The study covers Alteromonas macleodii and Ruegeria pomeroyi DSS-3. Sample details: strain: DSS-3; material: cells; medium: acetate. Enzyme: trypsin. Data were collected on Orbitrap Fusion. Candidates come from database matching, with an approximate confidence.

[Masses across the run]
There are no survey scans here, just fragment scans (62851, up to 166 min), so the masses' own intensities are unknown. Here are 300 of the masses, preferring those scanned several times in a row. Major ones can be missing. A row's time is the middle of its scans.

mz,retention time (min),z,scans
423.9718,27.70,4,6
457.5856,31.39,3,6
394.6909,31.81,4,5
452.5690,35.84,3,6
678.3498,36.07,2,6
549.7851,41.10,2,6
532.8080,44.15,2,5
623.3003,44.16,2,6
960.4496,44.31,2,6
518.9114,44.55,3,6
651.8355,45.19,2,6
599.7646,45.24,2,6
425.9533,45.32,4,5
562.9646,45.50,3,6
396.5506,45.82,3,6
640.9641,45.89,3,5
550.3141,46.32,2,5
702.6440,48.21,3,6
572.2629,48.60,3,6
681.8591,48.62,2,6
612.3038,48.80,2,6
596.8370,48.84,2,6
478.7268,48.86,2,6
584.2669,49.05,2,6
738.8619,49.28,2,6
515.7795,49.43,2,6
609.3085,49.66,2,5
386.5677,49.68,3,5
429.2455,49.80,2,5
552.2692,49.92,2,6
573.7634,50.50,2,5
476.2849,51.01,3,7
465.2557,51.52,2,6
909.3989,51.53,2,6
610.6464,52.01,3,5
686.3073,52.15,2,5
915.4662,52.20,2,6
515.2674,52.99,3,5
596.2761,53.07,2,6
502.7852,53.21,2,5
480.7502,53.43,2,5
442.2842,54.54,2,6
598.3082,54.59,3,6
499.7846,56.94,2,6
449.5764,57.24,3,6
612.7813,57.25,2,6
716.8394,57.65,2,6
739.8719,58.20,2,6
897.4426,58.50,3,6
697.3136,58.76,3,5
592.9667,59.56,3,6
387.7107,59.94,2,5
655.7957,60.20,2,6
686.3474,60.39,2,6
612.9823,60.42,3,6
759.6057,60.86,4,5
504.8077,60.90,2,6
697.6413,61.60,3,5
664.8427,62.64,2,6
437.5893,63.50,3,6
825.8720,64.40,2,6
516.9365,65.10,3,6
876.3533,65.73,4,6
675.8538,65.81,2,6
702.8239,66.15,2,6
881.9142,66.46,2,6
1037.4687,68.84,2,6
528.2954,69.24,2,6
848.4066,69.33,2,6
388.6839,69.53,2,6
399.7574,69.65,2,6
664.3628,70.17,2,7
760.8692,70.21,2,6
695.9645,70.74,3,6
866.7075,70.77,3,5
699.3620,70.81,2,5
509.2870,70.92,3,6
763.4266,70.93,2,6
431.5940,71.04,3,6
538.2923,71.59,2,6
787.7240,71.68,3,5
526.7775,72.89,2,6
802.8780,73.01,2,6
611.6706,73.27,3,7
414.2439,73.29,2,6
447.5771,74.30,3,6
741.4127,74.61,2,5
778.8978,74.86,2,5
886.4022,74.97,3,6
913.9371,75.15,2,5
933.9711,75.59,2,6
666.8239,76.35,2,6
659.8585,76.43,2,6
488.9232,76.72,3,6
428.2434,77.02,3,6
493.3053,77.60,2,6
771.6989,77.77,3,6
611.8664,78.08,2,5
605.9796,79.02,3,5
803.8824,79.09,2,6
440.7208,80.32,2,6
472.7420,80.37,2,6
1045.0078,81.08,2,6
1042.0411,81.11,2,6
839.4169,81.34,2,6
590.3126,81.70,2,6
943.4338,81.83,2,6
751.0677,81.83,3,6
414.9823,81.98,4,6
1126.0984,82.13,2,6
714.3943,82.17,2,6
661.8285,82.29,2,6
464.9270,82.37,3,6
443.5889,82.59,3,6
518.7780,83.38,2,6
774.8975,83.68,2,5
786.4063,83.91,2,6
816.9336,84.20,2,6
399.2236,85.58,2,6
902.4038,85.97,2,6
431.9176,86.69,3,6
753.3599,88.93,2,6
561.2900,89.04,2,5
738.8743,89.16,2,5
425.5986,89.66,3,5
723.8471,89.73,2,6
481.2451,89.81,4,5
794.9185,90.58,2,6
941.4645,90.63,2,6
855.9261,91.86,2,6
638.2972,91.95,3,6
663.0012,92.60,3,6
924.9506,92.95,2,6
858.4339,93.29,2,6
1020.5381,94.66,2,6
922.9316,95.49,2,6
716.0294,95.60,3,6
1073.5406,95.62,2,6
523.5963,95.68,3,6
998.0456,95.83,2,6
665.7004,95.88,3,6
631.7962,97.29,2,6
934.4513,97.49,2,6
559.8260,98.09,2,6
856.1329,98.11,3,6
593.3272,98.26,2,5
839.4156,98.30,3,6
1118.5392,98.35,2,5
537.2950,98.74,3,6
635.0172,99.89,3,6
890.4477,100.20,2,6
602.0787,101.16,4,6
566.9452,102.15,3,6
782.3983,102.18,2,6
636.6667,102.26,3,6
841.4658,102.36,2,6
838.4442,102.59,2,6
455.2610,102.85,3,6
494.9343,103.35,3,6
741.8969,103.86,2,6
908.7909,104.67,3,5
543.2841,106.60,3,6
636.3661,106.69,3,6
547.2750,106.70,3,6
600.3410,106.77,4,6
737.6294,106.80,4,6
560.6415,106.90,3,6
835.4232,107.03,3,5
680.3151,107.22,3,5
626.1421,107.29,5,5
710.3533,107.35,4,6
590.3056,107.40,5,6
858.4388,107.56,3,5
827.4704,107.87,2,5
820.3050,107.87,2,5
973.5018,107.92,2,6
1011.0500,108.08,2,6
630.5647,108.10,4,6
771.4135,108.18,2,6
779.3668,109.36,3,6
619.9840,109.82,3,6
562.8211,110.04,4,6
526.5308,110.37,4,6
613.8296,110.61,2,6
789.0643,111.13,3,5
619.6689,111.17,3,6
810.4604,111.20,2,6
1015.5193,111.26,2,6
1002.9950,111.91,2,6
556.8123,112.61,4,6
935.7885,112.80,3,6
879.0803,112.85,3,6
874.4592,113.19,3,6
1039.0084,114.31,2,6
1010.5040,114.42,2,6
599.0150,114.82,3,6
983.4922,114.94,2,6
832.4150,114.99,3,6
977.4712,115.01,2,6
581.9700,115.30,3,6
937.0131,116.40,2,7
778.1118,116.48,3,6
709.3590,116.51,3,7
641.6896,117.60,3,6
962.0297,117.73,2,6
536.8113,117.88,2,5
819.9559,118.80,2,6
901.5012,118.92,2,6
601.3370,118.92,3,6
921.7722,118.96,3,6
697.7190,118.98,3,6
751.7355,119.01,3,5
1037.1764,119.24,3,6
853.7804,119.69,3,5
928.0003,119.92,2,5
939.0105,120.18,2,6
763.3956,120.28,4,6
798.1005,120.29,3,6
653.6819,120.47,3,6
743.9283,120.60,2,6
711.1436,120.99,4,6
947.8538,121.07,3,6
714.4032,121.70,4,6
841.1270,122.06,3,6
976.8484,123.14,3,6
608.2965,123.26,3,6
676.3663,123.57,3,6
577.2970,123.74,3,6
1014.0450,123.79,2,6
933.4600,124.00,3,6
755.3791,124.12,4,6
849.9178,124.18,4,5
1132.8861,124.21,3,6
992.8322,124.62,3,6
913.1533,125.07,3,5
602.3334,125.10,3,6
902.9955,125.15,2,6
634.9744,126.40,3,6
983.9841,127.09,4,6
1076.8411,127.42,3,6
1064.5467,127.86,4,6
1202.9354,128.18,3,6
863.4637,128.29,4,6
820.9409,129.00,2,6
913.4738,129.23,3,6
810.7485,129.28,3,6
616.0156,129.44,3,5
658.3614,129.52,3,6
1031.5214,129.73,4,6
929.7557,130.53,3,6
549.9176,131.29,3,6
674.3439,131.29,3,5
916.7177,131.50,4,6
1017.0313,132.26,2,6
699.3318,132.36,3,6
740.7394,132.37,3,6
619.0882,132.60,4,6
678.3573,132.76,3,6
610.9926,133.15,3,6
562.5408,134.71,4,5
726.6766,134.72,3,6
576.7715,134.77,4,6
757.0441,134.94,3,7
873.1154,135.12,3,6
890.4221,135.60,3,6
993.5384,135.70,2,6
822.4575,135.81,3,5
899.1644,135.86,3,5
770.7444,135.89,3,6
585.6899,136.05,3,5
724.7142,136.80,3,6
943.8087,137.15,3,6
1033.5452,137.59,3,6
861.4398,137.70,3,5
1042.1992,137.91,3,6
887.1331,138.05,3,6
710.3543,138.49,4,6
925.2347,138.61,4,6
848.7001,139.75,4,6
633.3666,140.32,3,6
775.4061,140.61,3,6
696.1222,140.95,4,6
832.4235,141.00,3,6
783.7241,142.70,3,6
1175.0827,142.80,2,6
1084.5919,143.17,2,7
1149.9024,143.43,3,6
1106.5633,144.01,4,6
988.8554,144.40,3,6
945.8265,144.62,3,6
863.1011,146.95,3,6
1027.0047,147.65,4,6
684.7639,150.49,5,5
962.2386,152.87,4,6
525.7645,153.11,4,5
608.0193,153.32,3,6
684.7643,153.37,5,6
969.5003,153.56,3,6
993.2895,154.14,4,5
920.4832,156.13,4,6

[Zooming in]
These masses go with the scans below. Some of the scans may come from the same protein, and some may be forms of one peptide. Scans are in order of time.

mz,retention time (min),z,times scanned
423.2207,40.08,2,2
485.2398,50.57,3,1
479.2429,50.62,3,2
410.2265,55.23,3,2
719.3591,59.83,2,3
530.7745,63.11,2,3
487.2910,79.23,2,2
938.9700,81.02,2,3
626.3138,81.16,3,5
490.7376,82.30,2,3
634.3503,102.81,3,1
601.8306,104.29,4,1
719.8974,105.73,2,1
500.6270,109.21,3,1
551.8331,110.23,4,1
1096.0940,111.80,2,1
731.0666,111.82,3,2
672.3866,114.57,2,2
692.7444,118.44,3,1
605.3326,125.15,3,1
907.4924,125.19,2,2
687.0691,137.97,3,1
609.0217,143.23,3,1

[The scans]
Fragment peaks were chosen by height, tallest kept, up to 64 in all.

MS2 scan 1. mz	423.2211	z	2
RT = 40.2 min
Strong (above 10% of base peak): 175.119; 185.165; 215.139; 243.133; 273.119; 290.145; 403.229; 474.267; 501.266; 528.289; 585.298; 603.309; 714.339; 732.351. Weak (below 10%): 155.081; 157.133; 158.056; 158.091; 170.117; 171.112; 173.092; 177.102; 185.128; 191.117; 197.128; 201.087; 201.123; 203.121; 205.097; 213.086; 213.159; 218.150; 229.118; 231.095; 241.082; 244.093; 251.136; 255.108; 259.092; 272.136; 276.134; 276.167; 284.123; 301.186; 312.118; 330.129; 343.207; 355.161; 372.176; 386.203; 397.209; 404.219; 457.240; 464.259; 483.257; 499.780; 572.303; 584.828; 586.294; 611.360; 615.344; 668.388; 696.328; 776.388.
Suggested sequence: IEEAIDR (very high)
Ions assigned:
157.133 → internal-AI-CO
158.091 → y1-NH3
173.092 → internal-EA-CO
175.119 → y1
185.128 → internal-AI
201.087 → internal-EA
201.123 → internal-ID-CO
215.139 → a2
229.118 → internal-ID
241.082 → internal-EE-H2O
243.133 → b2
259.092 → internal-EE
272.136 → y2-H2O
273.119 → y2-NH3
290.145 → y2
312.118 → internal-EEA-H2O
330.129 → internal-EEA
372.176 → b3
386.203 → y3-NH3
403.229 → y3
457.240 → y4-NH3
474.267 → y4
585.298 → y5-H2O
603.309 → y5
714.339 → y6-H2O
732.351 → y6

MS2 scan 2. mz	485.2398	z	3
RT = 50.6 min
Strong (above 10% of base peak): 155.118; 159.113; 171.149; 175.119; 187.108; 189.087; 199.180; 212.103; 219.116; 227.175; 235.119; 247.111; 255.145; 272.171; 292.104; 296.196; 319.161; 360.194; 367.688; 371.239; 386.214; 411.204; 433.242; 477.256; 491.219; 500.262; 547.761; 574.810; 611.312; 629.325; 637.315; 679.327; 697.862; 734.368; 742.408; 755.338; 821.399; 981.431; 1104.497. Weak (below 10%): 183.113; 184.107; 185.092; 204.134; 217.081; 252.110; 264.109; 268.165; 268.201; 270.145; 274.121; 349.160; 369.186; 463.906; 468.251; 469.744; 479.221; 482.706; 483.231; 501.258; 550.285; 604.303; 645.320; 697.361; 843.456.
Suggested sequence: M[Oxidation]VILC[Carbamidomethyl]SPHNPGGR (very high)
Ions assigned:
175.119 → y1
183.113 → b2-CH4SO
184.107 → internal-NP-CO
185.092 → internal-SP
199.180 → internal-IL-CO
212.103 → internal-NP
219.116 → a2
227.175 → internal-IL
235.119 → internal-PH
247.111 → b2
252.110 → internal-HN
274.121 → internal-LC[Carbamidomethyl]
296.196 → b3-CH4SO
319.161 → y6++
349.160 → internal-PHN
360.194 → b3
367.688 → y7++
369.186 → y4-NH3
386.214 → y4
411.204 → y8++
463.906 → parent-CH4SO+++
482.706 → y9-NH3++
483.231 → y5-NH3
491.219 → y9++
500.262 → y5
547.761 → y10++
604.303 → y11++
637.315 → y6
645.320 → y12-NH3++
734.368 → y7
821.399 → y8
981.431 → y9

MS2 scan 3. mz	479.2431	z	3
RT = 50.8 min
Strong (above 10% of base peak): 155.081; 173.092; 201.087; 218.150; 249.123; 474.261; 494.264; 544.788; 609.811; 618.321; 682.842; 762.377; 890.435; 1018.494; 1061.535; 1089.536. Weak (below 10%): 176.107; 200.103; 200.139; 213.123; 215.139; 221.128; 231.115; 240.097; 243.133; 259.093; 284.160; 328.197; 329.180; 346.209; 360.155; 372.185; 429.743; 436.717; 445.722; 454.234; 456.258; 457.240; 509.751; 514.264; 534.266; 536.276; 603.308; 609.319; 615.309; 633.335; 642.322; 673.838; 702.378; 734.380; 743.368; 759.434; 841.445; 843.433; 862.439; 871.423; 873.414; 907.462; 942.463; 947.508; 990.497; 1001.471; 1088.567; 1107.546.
Suggested sequence: AEFTERVEQQAK (very high)
Ions assigned:
173.092 → a2
200.103 → internal-QA
200.139 → y2-H2O
201.087 → b2
218.150 → y2
221.128 → internal-FT-CO
249.123 → internal-FT
328.197 → y3-H2O
329.180 → y3-NH3
346.209 → y3
429.743 → y7++
456.258 → y4-H2O
457.240 → y4-NH3
494.264 → y8++
514.264 → internal-ERVE
534.266 → internal-FTER
536.276 → y9-NH3++
544.788 → y9++
603.308 → y5
609.319 → y10-H2O++
609.811 → y10-NH3++
618.321 → y10++
673.838 → y11-H2O++
682.842 → y11++
702.378 → y6
841.445 → y7-NH3
1088.567 → y9

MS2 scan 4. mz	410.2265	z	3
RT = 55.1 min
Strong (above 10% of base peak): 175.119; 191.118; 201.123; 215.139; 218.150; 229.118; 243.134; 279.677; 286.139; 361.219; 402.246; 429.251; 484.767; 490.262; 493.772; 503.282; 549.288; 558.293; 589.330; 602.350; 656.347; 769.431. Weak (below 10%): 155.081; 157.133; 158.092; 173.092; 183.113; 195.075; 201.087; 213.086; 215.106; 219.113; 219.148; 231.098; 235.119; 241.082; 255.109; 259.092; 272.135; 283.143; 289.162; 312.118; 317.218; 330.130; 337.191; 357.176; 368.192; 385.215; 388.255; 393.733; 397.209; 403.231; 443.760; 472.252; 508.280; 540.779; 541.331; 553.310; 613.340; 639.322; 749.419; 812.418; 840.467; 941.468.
Suggested sequence: IEEAIDRLNR (very high)
Ions assigned:
158.092 → y1-NH3
173.092 → internal-EA-CO
175.119 → y1
201.087 → internal-EA
201.123 → internal-ID-CO
215.139 → a2
229.118 → internal-ID
231.098 → internal-EE-CO
241.082 → internal-EE-H2O
243.134 → b2
259.092 → internal-EE
272.135 → y2-NH3
279.677 → y4++
289.162 → y2
312.118 → internal-EEA-H2O
330.130 → internal-EEA
337.191 → y5++
385.215 → y3-NH3
393.733 → y6++
402.246 → y3
429.251 → y7++
484.767 → y8-H2O++
493.772 → y8++
549.288 → y9-H2O++
558.293 → y9++
656.347 → y5-NH3
769.431 → y6-NH3
840.467 → y7-NH3
Further peaks fit a co-eluting peptide: AFVDAVAK (2+, m/z 410.73): y2 218.150, b2 219.113, y3 317.218, y4 388.255, y5 503.282, y6 602.350, y7 749.419

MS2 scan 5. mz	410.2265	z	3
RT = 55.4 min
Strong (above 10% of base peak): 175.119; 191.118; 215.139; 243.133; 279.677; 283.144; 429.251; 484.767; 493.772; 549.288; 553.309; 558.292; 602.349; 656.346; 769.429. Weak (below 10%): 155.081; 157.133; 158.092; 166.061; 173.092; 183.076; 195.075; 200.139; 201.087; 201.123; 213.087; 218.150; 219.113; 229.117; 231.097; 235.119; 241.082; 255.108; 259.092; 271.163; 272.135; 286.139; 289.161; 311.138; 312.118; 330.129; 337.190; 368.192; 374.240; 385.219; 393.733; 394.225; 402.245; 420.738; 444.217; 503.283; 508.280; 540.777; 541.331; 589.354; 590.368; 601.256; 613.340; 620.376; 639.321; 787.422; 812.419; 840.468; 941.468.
The same precursor as scan 4 and at about the same time. Shared peaks include that scan's y2, y3, y4++, y5++, y6++, y7++, y8++ and y9++.
Suggested sequence: IEEAIDRLNR (very high)
Ions assigned:
158.092 → y1-NH3
173.092 → internal-EA-CO
175.119 → y1
183.076 → internal-EA-H2O
201.087 → internal-EA
201.123 → internal-ID-CO
215.139 → a2
229.117 → internal-ID
231.097 → internal-EE-CO
241.082 → internal-EE-H2O
243.133 → b2
259.092 → internal-EE
271.163 → y4-NH3++
272.135 → y2-NH3
279.677 → y4++
289.161 → y2
312.118 → internal-EEA-H2O
330.129 → internal-EEA
337.190 → y5++
385.219 → y3-NH3
393.733 → y6++
402.245 → y3
420.738 → y7-NH3++
429.251 → y7++
484.767 → y8-H2O++
493.772 → y8++
549.288 → y9-H2O++
558.292 → y9++
656.346 → y5-NH3
769.429 → y6-NH3
840.468 → y7-NH3

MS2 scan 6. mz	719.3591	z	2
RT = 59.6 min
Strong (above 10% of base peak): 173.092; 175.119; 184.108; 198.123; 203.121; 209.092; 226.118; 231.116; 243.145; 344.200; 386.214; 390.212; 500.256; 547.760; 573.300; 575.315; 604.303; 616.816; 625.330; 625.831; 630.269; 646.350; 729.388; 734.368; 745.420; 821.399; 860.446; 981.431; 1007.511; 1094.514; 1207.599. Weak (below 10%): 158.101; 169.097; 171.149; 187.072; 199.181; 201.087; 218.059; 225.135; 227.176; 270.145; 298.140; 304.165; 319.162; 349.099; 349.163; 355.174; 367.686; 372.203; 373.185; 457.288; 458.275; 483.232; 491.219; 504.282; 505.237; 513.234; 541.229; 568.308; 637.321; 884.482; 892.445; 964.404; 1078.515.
Against scan 2, this peptide measures about 15.99 Da lighter. The peaks in common include that scan's y6++, y7, y7++, y8, y9, y9++, y10++ and y11++. Shifted by that mass: that scan's b2 to 231.116, b3 to 344.200.
Suggested sequence: MVILC[Carbamidomethyl]SPHNPGGR (very high)
Ions assigned:
175.119 → y1
199.181 → internal-IL-CO
203.121 → a2
227.176 → internal-IL
231.116 → b2
319.162 → y6++
344.200 → b3
349.163 → internal-PHN
367.686 → y7++
386.214 → y4
457.288 → b4
483.232 → y5-NH3
491.219 → y9++
500.256 → y5
547.760 → y10++
604.303 → y11++
637.321 → y6
734.368 → y7
821.399 → y8
964.404 → y9-NH3
981.431 → y9
1094.514 → y10
1207.599 → y11

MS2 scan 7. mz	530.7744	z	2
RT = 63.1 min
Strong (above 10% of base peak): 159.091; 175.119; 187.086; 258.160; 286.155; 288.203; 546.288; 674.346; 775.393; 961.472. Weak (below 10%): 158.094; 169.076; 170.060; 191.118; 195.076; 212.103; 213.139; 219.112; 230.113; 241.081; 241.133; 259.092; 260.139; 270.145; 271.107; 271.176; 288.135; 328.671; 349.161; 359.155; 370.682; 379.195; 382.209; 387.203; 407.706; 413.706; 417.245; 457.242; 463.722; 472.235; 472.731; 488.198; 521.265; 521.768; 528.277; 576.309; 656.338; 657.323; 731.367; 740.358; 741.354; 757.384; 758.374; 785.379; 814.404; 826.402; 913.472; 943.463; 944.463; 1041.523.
Suggested sequence: VWTQEELR (very high)
Ions assigned:
158.094 → y1-NH3
159.091 → imm(W)
175.119 → y1
212.103 → internal-TQ-H2O
230.113 → internal-TQ
241.081 → internal-EE-H2O
258.160 → a2
259.092 → internal-EE
260.139 → internal-WT-CO
271.176 → y2-NH3
286.155 → b2
288.135 → internal-WT
288.203 → y2
328.671 → y5-H2O++
359.155 → internal-TQE
379.195 → y6-H2O++
387.203 → b3
417.245 → y3
472.235 → y7-H2O++
472.731 → y7-NH3++
488.198 → internal-TQEE
521.768 → parent-H2O++
528.277 → y4-H2O
546.288 → y4
656.338 → y5-H2O
657.323 → y5-NH3
674.346 → y5
757.384 → y6-H2O
758.374 → y6-NH3
775.393 → y6
943.463 → y7-H2O
944.463 → y7-H2O isotope
961.472 → y7

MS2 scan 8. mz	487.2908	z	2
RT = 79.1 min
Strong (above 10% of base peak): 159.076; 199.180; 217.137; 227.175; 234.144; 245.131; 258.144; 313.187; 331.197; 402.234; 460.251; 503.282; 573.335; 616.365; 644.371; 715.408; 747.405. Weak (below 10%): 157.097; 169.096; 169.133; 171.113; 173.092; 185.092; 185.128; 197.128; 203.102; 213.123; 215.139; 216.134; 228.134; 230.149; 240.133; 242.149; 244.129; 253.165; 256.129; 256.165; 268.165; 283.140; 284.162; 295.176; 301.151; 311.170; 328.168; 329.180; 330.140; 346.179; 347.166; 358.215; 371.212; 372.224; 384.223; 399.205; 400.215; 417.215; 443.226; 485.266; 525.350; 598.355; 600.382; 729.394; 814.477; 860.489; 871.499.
Suggested sequence: LLMLTAPSK (very high)
Ions assigned:
157.097 → internal-PS-CO
169.096 → internal-AP
173.092 → internal-TA
185.092 → internal-PS
197.128 → internal-LT-H2O
199.180 → a2
215.139 → internal-LT
216.134 → y2-H2O
217.137 → internal-LM-CO
227.175 → b2
234.144 → y2
245.131 → internal-LM
256.129 → internal-APS
313.187 → y3-H2O
328.168 → internal-MLT-H2O
331.197 → y3
346.179 → internal-MLT
358.215 → b3
384.223 → y4-H2O
402.234 → y4
417.215 → internal-MLTA
485.266 → y5-H2O
503.282 → y5
598.355 → y6-H2O
616.365 → y6
729.394 → y7-H2O
747.405 → y7
860.489 → y8
Further peaks fit a co-eluting peptide: TGVAALLRGD (2+, m/z 486.78): b2 159.076, b3 258.144, b4 329.180, y3 347.166, b5 400.215, y4 460.251, y5 573.335, y6 644.371, y7 715.408, y8 814.477, y9 871.499

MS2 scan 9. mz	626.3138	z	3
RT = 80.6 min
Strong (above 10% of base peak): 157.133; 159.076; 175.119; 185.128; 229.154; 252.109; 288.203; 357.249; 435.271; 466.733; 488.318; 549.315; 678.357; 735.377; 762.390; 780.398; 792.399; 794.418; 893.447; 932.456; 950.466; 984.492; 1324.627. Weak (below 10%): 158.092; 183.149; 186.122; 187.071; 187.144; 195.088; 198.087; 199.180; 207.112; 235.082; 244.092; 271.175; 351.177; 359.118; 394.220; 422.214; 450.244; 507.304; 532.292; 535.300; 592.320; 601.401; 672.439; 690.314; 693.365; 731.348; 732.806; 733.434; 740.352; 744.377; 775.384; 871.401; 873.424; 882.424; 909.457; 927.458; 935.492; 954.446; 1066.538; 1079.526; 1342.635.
Suggested sequence: IAVNHGTSFGTGGENFLR (very high)
Ions assigned:
157.133 → a2
158.092 → y1-NH3
159.076 → internal-GT
175.119 → y1
185.128 → b2
187.071 → internal-GE
195.088 → internal-HG
244.092 → internal-EN
252.109 → internal-NH
271.175 → y2-NH3
288.203 → y2
351.177 → internal-VNH
422.214 → internal-AVNH
435.271 → y3
466.733 → y9-H2O++
507.304 → a5
532.292 → y4-NH3
535.300 → b5
549.315 → y4
592.320 → b6
678.357 → y5
693.365 → b7
731.348 → y14-H2O++
735.377 → y6
740.352 → y14++
762.390 → b8-H2O
780.398 → b8
792.399 → y7
873.424 → y17-H2O++
882.424 → y17++
893.447 → y8
909.457 → b9-H2O
927.458 → b9
932.456 → y9-H2O
950.466 → y9
984.492 → b10
1079.526 → y10-H2O
1324.627 → y13-H2O
1342.635 → y13

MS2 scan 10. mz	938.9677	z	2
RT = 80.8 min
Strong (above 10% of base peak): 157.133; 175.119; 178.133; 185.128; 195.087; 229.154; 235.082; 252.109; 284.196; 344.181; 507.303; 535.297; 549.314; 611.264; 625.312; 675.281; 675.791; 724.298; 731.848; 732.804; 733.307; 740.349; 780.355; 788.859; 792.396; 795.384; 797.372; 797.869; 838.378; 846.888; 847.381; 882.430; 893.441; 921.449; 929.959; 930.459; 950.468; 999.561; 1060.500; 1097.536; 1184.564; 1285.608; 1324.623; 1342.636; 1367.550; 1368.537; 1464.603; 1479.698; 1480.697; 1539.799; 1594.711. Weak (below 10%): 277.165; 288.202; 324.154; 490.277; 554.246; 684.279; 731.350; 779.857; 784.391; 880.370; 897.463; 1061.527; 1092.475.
Same neutral mass as scan 9, in a different charge state and at about the same time. Recurring here: scan 9's y2, y4, y7, y8, y9, y13, y14++ and y17++.
Suggested sequence: IAVNHGTSFGTGGENFLR (very high)
Ions assigned:
157.133 → a2
175.119 → y1
185.128 → b2
195.087 → internal-HG
252.109 → internal-NH
284.196 → b3
288.202 → y2
507.303 → a5
535.297 → b5
549.314 → y4
731.350 → y14-H2O++
731.848 → y14-NH3++
740.349 → y14++
788.859 → y15-NH3++
792.396 → y7
797.372 → y15++
797.869 → y15++ isotope
882.430 → y17++
893.441 → y8
929.959 → parent-H2O++
930.459 → parent-NH3++
950.468 → y9
1097.536 → y10
1184.564 → y11
1285.608 → y12
1324.623 → y13-H2O
1342.636 → y13
1479.698 → y14
1480.697 → y14 isotope

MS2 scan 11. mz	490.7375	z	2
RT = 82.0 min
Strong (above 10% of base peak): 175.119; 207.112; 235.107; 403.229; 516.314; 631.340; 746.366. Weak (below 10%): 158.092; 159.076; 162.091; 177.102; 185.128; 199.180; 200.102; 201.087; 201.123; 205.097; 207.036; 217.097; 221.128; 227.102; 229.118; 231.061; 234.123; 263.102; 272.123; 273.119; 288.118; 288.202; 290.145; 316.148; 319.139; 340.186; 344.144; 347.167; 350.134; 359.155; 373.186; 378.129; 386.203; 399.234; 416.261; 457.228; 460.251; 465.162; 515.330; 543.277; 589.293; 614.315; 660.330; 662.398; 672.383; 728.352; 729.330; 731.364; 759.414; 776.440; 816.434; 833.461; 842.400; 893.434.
Suggested sequence: SFDDLIDR (very high)
Ions assigned:
158.092 → y1-NH3
175.119 → y1
201.123 → internal-DL-CO
207.112 → a2
217.097 → b2-H2O
229.118 → internal-DL
231.061 → internal-DD
235.107 → b2
263.102 → internal-FD
273.119 → y2-NH3
290.145 → y2
344.144 → internal-DDL
350.134 → b3
378.129 → internal-FDD
386.203 → y3-NH3
403.229 → y3
457.228 → internal-DDLI
465.162 → b4
516.314 → y4
614.315 → y5-NH3
631.340 → y5
728.352 → y6-H2O
746.366 → y6
893.434 → y7
Further peaks fit a co-eluting peptide: SAEALAAQAAEIGDR (3+, m/z 491.58): b2 159.076, b3 288.118, y3 347.167, b4 359.155, y4 460.251, b6 543.277, y5 589.293, y6 660.330, y7 731.364

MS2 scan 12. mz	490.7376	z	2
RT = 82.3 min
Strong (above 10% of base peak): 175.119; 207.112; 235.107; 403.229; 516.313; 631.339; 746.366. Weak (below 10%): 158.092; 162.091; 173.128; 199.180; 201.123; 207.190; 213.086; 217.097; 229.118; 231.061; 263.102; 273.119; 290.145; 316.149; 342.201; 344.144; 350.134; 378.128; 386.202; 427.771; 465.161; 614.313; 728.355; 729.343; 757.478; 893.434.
The same precursor as scan 11 and at about the same time. Recurring here: scan 11's b4, y1, y2, y3, y4, y5, y6 and y7.
Suggested sequence: SFDDLIDR (very high)
Ions assigned:
158.092 → y1-NH3
175.119 → y1
201.123 → internal-DL-CO
207.112 → a2
217.097 → b2-H2O
229.118 → internal-DL
231.061 → internal-DD
235.107 → b2
263.102 → internal-FD
273.119 → y2-NH3
290.145 → y2
342.201 → internal-DLI
344.144 → internal-DDL
350.134 → b3
378.128 → internal-FDD
386.202 → y3-NH3
403.229 → y3
465.161 → b4
516.313 → y4
614.313 → y5-NH3
631.339 → y5
728.355 → y6-H2O
729.343 → y6-NH3
746.366 → y6
893.434 → y7

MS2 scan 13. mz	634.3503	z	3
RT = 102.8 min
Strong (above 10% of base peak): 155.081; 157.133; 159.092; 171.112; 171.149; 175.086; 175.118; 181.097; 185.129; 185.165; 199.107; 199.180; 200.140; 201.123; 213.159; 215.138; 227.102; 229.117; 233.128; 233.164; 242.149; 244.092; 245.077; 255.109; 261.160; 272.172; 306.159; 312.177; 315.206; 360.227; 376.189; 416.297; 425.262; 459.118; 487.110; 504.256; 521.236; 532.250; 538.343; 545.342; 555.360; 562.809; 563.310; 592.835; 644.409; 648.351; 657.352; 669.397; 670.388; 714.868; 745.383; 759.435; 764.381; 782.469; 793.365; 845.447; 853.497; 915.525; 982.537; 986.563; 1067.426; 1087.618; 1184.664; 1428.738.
Suggested sequence: VLFLDEPTAGVDVELRK (very high)
Ions assigned:
185.165 → a2
200.140 → y3-NH3++
213.159 → b2
360.227 → b3
376.189 → internal-FLD
416.297 → y3
545.342 → y4
592.835 → y11++
644.409 → y5
648.351 → y12-H2O++
657.352 → y12++
714.868 → y13++
759.435 → y6
915.525 → y8
986.563 → y9
1087.618 → y10
1184.664 → y11
1428.738 → y13

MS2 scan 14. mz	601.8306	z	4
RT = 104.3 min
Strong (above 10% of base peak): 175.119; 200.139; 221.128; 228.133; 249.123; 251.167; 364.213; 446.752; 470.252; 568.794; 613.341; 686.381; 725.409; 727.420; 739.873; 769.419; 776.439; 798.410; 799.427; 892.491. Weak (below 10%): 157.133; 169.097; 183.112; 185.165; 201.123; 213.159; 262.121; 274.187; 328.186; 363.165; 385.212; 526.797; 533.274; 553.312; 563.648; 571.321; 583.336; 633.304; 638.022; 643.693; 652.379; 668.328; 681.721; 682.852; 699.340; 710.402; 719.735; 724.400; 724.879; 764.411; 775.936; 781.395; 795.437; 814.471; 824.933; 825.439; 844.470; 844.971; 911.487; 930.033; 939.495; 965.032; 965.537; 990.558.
Suggested sequence: TFNIAGLHTGQVIIPDPELRGR (very high)
Ions assigned:
175.119 → y1
185.165 → internal-VI-CO
200.139 → internal-NI-CO
213.159 → internal-VI
221.128 → a2
228.133 → internal-NI
249.123 → b2
251.167 → y4++
262.121 → internal-FN
363.165 → b3
364.213 → y6++
470.252 → y8++
526.797 → y9++
553.312 → internal-PELRG
583.336 → y10++
613.341 → y5-NH3
643.693 → y18+++
710.402 → y6-NH3
724.400 → b14-H2O++
725.409 → y13++
727.420 → y6
775.936 → y14++
776.439 → y14++ isotope
844.470 → y15++
844.971 → y15++ isotope
892.491 → y16-NH3++
939.495 → y8
965.032 → y18++
965.537 → y18++ isotope

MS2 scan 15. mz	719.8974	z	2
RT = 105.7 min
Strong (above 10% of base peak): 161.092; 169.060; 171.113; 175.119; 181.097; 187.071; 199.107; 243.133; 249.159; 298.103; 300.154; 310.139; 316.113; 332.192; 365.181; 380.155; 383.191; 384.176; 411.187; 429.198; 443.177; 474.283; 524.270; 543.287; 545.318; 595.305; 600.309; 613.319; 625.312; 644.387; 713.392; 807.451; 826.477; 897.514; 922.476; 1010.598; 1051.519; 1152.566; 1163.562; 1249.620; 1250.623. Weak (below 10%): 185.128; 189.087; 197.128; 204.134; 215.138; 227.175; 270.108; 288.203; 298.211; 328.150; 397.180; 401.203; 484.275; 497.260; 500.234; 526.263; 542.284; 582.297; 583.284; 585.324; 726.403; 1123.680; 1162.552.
Suggested sequence: EGEILALLGPNGAGK (very high)
Ions assigned:
169.060 → b2-H2O
171.113 → internal-LG
185.128 → internal-LA
187.071 → b2
204.134 → y2
215.138 → internal-EI-CO
227.175 → internal-IL
243.133 → internal-EI
298.103 → b3-H2O
298.211 → internal-ILA
300.154 → internal-GEI
316.113 → b3
332.192 → y4
397.180 → internal-PNGAG
401.203 → a4
411.187 → b4-H2O
429.198 → b4
524.270 → b5-H2O
526.263 → y6-NH3
542.284 → b5
543.287 → y6
583.284 → y7-NH3
585.324 → a6
595.305 → b6-H2O
600.309 → y7
613.319 → b6
713.392 → y8
726.403 → b7
826.477 → y9
897.514 → y10
1010.598 → y11
1123.680 → y12
Further peaks fit a co-eluting peptide: TSPTEDYVAWLR (2+, m/z 719.35): y1 175.119, b2 189.087, y2 288.203, y3 474.283, y4 545.318, y5 644.387, y6 807.451, y7 922.476, y8 1051.519, y9 1152.566, y10 1249.620

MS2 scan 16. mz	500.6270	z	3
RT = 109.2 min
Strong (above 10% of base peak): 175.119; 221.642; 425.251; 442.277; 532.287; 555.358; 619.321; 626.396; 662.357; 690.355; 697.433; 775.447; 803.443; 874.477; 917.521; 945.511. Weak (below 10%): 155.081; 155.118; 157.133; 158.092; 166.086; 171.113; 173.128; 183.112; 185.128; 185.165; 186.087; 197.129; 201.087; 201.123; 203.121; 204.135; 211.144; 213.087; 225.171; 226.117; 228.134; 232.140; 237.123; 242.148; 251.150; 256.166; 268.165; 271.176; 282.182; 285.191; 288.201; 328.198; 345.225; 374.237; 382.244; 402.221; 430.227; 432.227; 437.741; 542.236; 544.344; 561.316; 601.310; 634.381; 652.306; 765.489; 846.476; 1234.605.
Suggested sequence: RLFDSAIAAIPGLR (very high)
Ions assigned:
155.081 → internal-PG
157.133 → internal-AI-CO
158.092 → y1-NH3
171.113 → internal-GL
175.119 → y1
185.128 → internal-AI
211.144 → internal-IP
221.642 → y4++
256.166 → internal-AIA
268.165 → internal-IPG
271.176 → y2-NH3
282.182 → internal-AIP
288.201 → y2
328.198 → y3-NH3
345.225 → y3
402.221 → b7++
425.251 → y4-NH3
437.741 → b8++
442.277 → y4
532.287 → b4
555.358 → y5
601.310 → b5-H2O
619.321 → b5
626.396 → y6
662.357 → a6
690.355 → b6
697.433 → y7
775.447 → a7
803.443 → b7
846.476 → a8
874.477 → b8
917.521 → a9
945.511 → b9

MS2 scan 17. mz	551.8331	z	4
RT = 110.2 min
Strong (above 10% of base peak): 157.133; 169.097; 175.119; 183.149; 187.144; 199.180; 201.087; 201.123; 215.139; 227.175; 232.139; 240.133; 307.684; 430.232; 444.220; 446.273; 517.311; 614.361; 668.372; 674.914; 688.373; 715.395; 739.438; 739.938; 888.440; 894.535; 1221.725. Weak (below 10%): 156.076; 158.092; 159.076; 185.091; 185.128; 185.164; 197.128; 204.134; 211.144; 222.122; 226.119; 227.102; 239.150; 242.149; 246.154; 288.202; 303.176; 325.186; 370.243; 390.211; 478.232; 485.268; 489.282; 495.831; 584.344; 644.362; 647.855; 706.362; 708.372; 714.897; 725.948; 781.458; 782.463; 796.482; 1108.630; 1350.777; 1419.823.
Suggested sequence: KQLDVLLTRPIAEIPASLAR (very high)
Ions assigned:
157.133 → internal-IA-CO
158.092 → y1-NH3
159.076 → internal-AS
169.097 → internal-PA
175.119 → y1
183.149 → internal-PI-CO
185.128 → internal-IA
187.144 → internal-LT-CO
197.128 → internal-LT-H2O
199.180 → internal-LL-CO
201.087 → internal-AE
201.123 → internal-SL
211.144 → internal-PI
215.139 → internal-LT
227.175 → internal-LL
239.150 → b2-H2O
240.133 → b2-NH3
242.149 → internal-QL
246.154 → y2
307.684 → y6++
370.243 → b3
446.273 → y4
485.268 → b4
517.311 → y5
584.344 → b5
614.361 → y6
674.914 → b12++
739.438 → b13++
739.938 → b13++ isotope
894.535 → b8-NH3

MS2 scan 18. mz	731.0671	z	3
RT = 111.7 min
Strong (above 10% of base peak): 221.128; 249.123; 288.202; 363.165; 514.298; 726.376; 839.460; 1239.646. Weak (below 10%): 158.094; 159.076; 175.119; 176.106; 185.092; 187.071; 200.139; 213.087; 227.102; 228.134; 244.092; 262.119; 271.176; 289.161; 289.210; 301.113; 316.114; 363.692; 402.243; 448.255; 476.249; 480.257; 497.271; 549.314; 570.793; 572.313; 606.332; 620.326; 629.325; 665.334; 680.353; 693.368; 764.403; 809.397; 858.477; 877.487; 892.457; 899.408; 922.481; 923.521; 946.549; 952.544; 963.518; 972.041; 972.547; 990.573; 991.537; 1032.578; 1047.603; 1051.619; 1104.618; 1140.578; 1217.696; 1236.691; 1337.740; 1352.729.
Compared with scan 14, the neutral mass is about 213.11 Da lighter. Shared peaks include that scan's b2, b3 and y1. Shifted by that mass, divided by the ion's charge: scan 14's y6 to 514.298 (y4 here), y8 to 726.376 (y6 here), y8++ to 363.692 (y6++ here), y18++ to 858.477 (y16++ here).
Suggested sequence: TFNIAGLHTGQVIIPDPELR (very high)
Ions assigned:
158.094 → y1-NH3
159.076 → internal-TG
175.119 → y1
185.092 → internal-PD-CO
200.139 → internal-NI-CO
213.087 → internal-PD
221.128 → a2
227.102 → internal-PE
228.134 → internal-NI
249.123 → b2
262.119 → internal-FN
271.176 → y2-NH3
288.202 → y2
363.165 → b3
363.692 → y6++
448.255 → a4
476.249 → b4
497.271 → y4-NH3
514.298 → y4
570.793 → b11++
620.326 → b12++
629.325 → y5
726.376 → y6
839.460 → y7
858.477 → y16++
952.544 → y8
963.518 → y18-NH3++
972.041 → y18++
972.547 → y18++ isotope
1051.619 → y9
1140.578 → b11
1236.691 → y11
1239.646 → b12
1337.740 → y12
1352.729 → b13

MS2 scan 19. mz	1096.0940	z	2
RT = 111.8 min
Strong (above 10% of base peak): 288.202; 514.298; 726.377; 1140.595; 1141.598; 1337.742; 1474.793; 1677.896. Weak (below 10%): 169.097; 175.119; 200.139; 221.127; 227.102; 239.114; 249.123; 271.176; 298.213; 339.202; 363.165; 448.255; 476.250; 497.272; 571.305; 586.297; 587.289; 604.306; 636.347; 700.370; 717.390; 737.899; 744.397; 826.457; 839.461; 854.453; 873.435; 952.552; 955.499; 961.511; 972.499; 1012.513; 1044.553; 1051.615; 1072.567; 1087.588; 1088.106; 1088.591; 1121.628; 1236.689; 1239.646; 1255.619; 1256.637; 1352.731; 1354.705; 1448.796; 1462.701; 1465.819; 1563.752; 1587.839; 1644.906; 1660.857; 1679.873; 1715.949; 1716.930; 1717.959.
Same neutral mass as scan 18, at another charge and at about the same time. Shared peaks include scan 18's y2, y4, y6, y7, y8, y9, y11 and y12.
Suggested sequence: TFNIAGLHTGQVIIPDPELR (very high)
Ions assigned:
175.119 → y1
221.127 → a2
227.102 → internal-PE
239.114 → internal-HT
249.123 → b2
271.176 → y2-NH3
288.202 → y2
363.165 → b3
448.255 → a4
476.250 → b4
497.272 → y4-NH3
514.298 → y4
586.297 → b6-H2O
604.306 → b6
700.370 → b7-NH3
717.390 → b7
726.377 → y6
737.899 → y13++
826.457 → a8
839.461 → y7
854.453 → b8
952.552 → y8
955.499 → b9
1012.513 → b10
1051.615 → y9
1087.588 → parent-NH3++
1236.689 → y11
1239.646 → b12
1337.742 → y12
1352.731 → b13
1448.796 → b14-NH3
1465.819 → b14
1474.793 → y13
1644.906 → y15
1660.857 → b16-NH3
1677.896 → b16
1715.949 → y16
Further peaks fit a co-eluting peptide: WTEGEPSPLQTEDGGIMVVDPAVEQEQIAR (3+, m/z 1094.53): y6 744.397, y7 873.435, y10 1140.595, y11 1255.619

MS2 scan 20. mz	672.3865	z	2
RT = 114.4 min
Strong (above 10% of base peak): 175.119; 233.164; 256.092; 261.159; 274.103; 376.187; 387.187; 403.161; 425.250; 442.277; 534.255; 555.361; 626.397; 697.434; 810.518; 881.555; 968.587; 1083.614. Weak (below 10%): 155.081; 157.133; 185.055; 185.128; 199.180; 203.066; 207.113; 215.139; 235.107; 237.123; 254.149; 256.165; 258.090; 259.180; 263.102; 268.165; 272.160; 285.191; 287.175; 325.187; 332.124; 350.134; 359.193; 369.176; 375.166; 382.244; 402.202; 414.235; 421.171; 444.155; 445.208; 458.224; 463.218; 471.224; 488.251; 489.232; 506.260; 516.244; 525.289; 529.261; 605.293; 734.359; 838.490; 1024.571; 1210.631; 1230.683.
Relative to scan 16, this peptide measures about 156.10 Da lighter. Shared peaks include scan 16's y1, y4, y5, y6 and y7. Moved by the same mass: that scan's b4 to 376.187 (b3 here), b5 to 463.218 (b4 here), b6 to 534.255 (b5 here).
Suggested sequence: LFDSAIAAIPGLR (very high)
Ions assigned:
155.081 → internal-PG
157.133 → internal-AI-CO
175.119 → y1
185.055 → internal-DS-H2O
185.128 → internal-AI
203.066 → internal-DS
233.164 → a2
235.107 → internal-FD-CO
254.149 → internal-SAI-H2O
256.092 → internal-DSA-H2O
256.165 → internal-AIA
261.159 → b2
263.102 → internal-FD
268.165 → internal-IPG
272.160 → internal-SAI
274.103 → internal-DSA
332.124 → internal-FDS-H2O
350.134 → internal-FDS
376.187 → b3
387.187 → internal-DSAI
421.171 → internal-FDSA
425.250 → y4-NH3
442.277 → y4
445.208 → b4-H2O
463.218 → b4
506.260 → a5
516.244 → b5-H2O
534.255 → b5
555.361 → y5
626.397 → y6
697.434 → y7
810.518 → y8
881.555 → y9
968.587 → y10
1083.614 → y11
1230.683 → y12
Further peaks fit a co-eluting peptide: ELSFAPC[Carbamidomethyl]ADWSLLHAAAR (3+, m/z 672.33): y5 525.289, y8 838.490, y9 1024.571, y11 1210.631

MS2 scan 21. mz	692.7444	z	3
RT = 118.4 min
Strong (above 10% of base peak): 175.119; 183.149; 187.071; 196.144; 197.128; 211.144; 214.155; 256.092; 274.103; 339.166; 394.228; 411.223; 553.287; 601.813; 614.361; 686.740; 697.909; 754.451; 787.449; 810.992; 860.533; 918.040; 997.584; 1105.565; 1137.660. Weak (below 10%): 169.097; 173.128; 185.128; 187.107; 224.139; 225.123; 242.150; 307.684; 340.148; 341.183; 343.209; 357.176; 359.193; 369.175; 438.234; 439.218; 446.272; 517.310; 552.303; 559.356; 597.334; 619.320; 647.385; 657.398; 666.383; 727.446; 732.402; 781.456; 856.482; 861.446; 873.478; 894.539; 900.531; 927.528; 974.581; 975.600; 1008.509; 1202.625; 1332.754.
Relative to scan 17, this peptide measures about 128.09 Da lighter. Recurring here: scan 17's y1, y4, y5, y6 and y6++. Moved by the same mass: that scan's b3 to 242.150 (b2 here), b4 to 357.176 (b3 here).
Suggested sequence: QLDVLLTRPIAEIPASLAR (very high)
Ions assigned:
169.097 → internal-PA
175.119 → y1
183.149 → internal-PI-CO
185.128 → internal-IA
211.144 → internal-PI
214.155 → a2
224.139 → b2-H2O
225.123 → b2-NH3
242.150 → b2
307.684 → y6++
339.166 → b3-H2O
340.148 → b3-NH3
357.176 → b3
411.223 → internal-PIAE
438.234 → b4-H2O
439.218 → b4-NH3
446.272 → y4
517.310 → y5
552.303 → b5-NH3
597.334 → y6-NH3
614.361 → y6
647.385 → y12++
666.383 → b12-H2O++
686.740 → parent-H2O+++
697.909 → y13++
727.446 → y7
754.451 → y14++
810.992 → y15++
856.482 → y8
860.533 → y16++
918.040 → y17++
927.528 → y9
974.581 → y18++
1137.660 → y11
1332.754 → b12-NH3

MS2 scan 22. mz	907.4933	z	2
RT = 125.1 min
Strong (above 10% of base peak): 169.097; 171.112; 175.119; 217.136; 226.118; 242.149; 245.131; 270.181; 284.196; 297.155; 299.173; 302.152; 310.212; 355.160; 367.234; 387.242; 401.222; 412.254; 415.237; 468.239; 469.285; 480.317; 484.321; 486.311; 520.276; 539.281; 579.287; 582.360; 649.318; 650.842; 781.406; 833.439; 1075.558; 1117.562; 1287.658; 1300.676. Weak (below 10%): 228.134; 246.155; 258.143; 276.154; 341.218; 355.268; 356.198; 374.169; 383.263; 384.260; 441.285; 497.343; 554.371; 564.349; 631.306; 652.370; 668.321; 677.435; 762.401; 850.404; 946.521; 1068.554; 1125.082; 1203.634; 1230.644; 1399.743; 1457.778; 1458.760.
Suggested sequence: MIGLVPQEIALEPFEK (very high)
Ions assigned:
217.136 → a2
245.131 → b2
258.143 → y2-H2O
270.181 → internal-GLV
276.154 → y2
284.196 → internal-IGL
302.152 → b3
310.212 → internal-LVP
355.160 → internal-PQE
367.234 → internal-GLVP
374.169 → internal-EPF
383.263 → internal-IGLV
387.242 → a4
415.237 → b4
520.276 → y4
539.281 → internal-PQEIA
631.306 → y5-H2O
649.318 → y5
650.842 → y11++
652.370 → internal-PQEIAL
762.401 → y6
833.439 → y7
946.521 → y8
1075.558 → y9
1203.634 → y10
1300.676 → y11
1399.743 → y12

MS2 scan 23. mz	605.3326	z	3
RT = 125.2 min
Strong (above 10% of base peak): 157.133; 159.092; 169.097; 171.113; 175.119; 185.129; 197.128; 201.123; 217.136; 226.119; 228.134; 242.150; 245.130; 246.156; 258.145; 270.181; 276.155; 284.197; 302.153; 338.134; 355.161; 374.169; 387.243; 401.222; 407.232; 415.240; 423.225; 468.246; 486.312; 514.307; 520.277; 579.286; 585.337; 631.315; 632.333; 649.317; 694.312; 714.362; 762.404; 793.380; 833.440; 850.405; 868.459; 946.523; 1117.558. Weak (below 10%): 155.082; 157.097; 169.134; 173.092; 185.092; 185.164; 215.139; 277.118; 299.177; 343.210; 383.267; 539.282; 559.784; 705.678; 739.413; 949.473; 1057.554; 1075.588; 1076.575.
Same neutral mass as scan 22, in a different charge state and at about the same time. Recurring here: scan 22's b3, b4, y2, y4, y5, y6, y7 and y8.
Suggested sequence: MIGLVPQEIALEPFEK (very high)
Ions assigned:
217.136 → a2
245.130 → b2
258.145 → y2-H2O
270.181 → internal-GLV
276.155 → y2
284.197 → internal-IGL
302.153 → b3
355.161 → internal-PQE
374.169 → internal-EPF
383.267 → internal-IGLV
387.243 → a4
415.240 → b4
423.225 → y3
468.246 → internal-PQEI
486.312 → a5
514.307 → b5
520.277 → y4
539.282 → internal-PQEIA
631.315 → y5-H2O
649.317 → y5
739.413 → b7
762.404 → y6
833.440 → y7
868.459 → b8
946.523 → y8
1057.554 → y9-H2O

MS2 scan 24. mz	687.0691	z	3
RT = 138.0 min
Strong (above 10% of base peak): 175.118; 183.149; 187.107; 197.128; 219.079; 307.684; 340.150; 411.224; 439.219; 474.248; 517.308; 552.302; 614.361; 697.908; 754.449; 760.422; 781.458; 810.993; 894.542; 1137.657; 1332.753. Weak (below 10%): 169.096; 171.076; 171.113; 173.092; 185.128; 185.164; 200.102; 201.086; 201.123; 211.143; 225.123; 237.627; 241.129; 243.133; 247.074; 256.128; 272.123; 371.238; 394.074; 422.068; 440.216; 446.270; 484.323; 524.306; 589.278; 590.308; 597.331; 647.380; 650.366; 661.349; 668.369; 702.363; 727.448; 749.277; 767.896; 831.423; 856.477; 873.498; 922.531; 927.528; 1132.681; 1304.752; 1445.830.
Compared with scan 21, the neutral mass is about 17.03 Da lighter. Recurring here: scan 21's y7, y8, y9, y11, y12++, y13++, y14++ and y15++. Moved by the same mass: scan 21's b2 to 225.123, b3 to 340.150.
Suggested sequence: [Gln->pyro-Glu]-QLDVLLTRPIAEIPASLAR (very high)
Ions assigned:
169.096 → internal-PA
173.092 → internal-AE-CO
175.118 → y1
183.149 → internal-PI-CO
185.128 → internal-IA
197.128 → a2
201.086 → internal-AE
201.123 → internal-SL
211.143 → internal-PI
225.123 → b2
243.133 → internal-EI
256.128 → internal-PAS
307.684 → y6++
340.150 → b3
371.238 → internal-LTR
411.224 → a4
439.219 → b4
446.270 → y4
484.323 → internal-LLTR
517.308 → y5
524.306 → a5
552.302 → b5
597.331 → y6-NH3
614.361 → y6
647.380 → y12++
697.908 → y13++
727.448 → y7
754.449 → y14++
810.993 → y15++
856.477 → y8
894.542 → a8
922.531 → b8
927.528 → y9
1132.681 → b10
1137.657 → y11
1304.752 → a12
1332.753 → b12
1445.830 → b13

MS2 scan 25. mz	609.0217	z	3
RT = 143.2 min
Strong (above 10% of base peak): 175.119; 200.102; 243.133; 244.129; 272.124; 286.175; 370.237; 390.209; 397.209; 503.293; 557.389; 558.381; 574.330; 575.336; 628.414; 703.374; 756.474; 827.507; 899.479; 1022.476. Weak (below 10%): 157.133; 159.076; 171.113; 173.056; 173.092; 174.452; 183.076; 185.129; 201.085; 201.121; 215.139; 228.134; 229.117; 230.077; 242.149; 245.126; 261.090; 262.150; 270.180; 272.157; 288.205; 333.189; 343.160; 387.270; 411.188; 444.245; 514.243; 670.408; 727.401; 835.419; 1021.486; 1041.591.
Suggested sequence: TGITALLNDVAQAGLVLR (very high)
Ions assigned:
159.076 → b2
175.119 → y1
242.149 → internal-AGL
270.180 → internal-GLV
272.157 → b3
286.175 → internal-ITA
288.205 → y2
343.160 → internal-LND
387.270 → y3
444.245 → b5
575.336 → y17+++
628.414 → y6
670.408 → b7
756.474 → y7
827.507 → y8
899.479 → b9
1041.591 → y10

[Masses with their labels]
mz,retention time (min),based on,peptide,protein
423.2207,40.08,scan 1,IEEAIDR,cysteine-S-conjugate beta-lyase (Q5LNI4)
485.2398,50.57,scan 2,M[Oxidation]VILC[Carbamidomethyl]SPHNPGGR,cysteine-S-conjugate beta-lyase (Q5LNI4)
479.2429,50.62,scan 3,AEFTERVEQQAK,cysteine-S-conjugate beta-lyase (Q5LNI4)
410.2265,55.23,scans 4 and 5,IEEAIDRLNR,cysteine-S-conjugate beta-lyase (Q5LNI4)
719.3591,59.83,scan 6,MVILC[Carbamidomethyl]SPHNPGGR,cysteine-S-conjugate beta-lyase (Q5LNI4)
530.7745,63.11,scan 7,VWTQEELR,cysteine-S-conjugate beta-lyase (Q5LNI4)
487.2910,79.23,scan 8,LLMLTAPSK,cysteine-S-conjugate beta-lyase (Q5LNI4)
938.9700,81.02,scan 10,IAVNHGTSFGTGGENFLR,cysteine-S-conjugate beta-lyase (Q5LNI4)
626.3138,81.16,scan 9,IAVNHGTSFGTGGENFLR,cysteine-S-conjugate beta-lyase (Q5LNI4)
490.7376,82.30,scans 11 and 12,SFDDLIDR,cysteine-S-conjugate beta-lyase (Q5LNI4)
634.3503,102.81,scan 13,VLFLDEPTAGVDVELRK,"ABC transporter, ATP-binding protein (Q5LMC2)"
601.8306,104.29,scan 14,TFNIAGLHTGQVIIPDPELRGR,cysteine-S-conjugate beta-lyase (Q5LNI4)
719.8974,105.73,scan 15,EGEILALLGPNGAGK,"ABC transporter, ATP-binding protein (Q5LMC2)"
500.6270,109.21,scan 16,RLFDSAIAAIPGLR,cysteine-S-conjugate beta-lyase (Q5LNI4)
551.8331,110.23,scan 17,KQLDVLLTRPIAEIPASLAR,"ABC transporter, ATP-binding protein (Q5LMC2)"
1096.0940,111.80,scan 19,TFNIAGLHTGQVIIPDPELR,cysteine-S-conjugate beta-lyase (Q5LNI4)
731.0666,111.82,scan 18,TFNIAGLHTGQVIIPDPELR,cysteine-S-conjugate beta-lyase (Q5LNI4)
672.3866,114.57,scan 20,LFDSAIAAIPGLR,cysteine-S-conjugate beta-lyase (Q5LNI4)
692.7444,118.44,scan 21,QLDVLLTRPIAEIPASLAR,"ABC transporter, ATP-binding protein (Q5LMC2)"
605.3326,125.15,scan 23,MIGLVPQEIALEPFEK,"ABC transporter, ATP-binding protein (Q5LMC2)"
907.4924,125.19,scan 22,MIGLVPQEIALEPFEK,"ABC transporter, ATP-binding protein (Q5LMC2)"
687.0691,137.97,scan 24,[Gln->pyro-Glu]-QLDVLLTRPIAEIPASLAR,"ABC transporter, ATP-binding protein (Q5LMC2)"
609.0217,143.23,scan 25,TGITALLNDVAQAGLVLR,"ABC transporter, ATP-binding protein (Q5LMC2)"

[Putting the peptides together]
- Scans 1, 2, 3, 4, 5, 6, 7, 8, 9, 10, 11, 12, 14, 16, 18, 19 and 20: 12 peptides of cysteine-S-conjugate beta-lyase (SPO3220, Q5LNI4). These scans cover residues 2-9, 164-184, 227-257, 301-314, 336-365 and 375-384 of its 390 residues.
- Scans 13, 15, 17, 21, 22, 23, 24 and 25: 6 peptides of ABC transporter, ATP-binding protein (SPO3642, Q5LMC2). These scans cover residues 30-44, 79-94, 155-171, 228-247 and 270-287 of its 309 residues.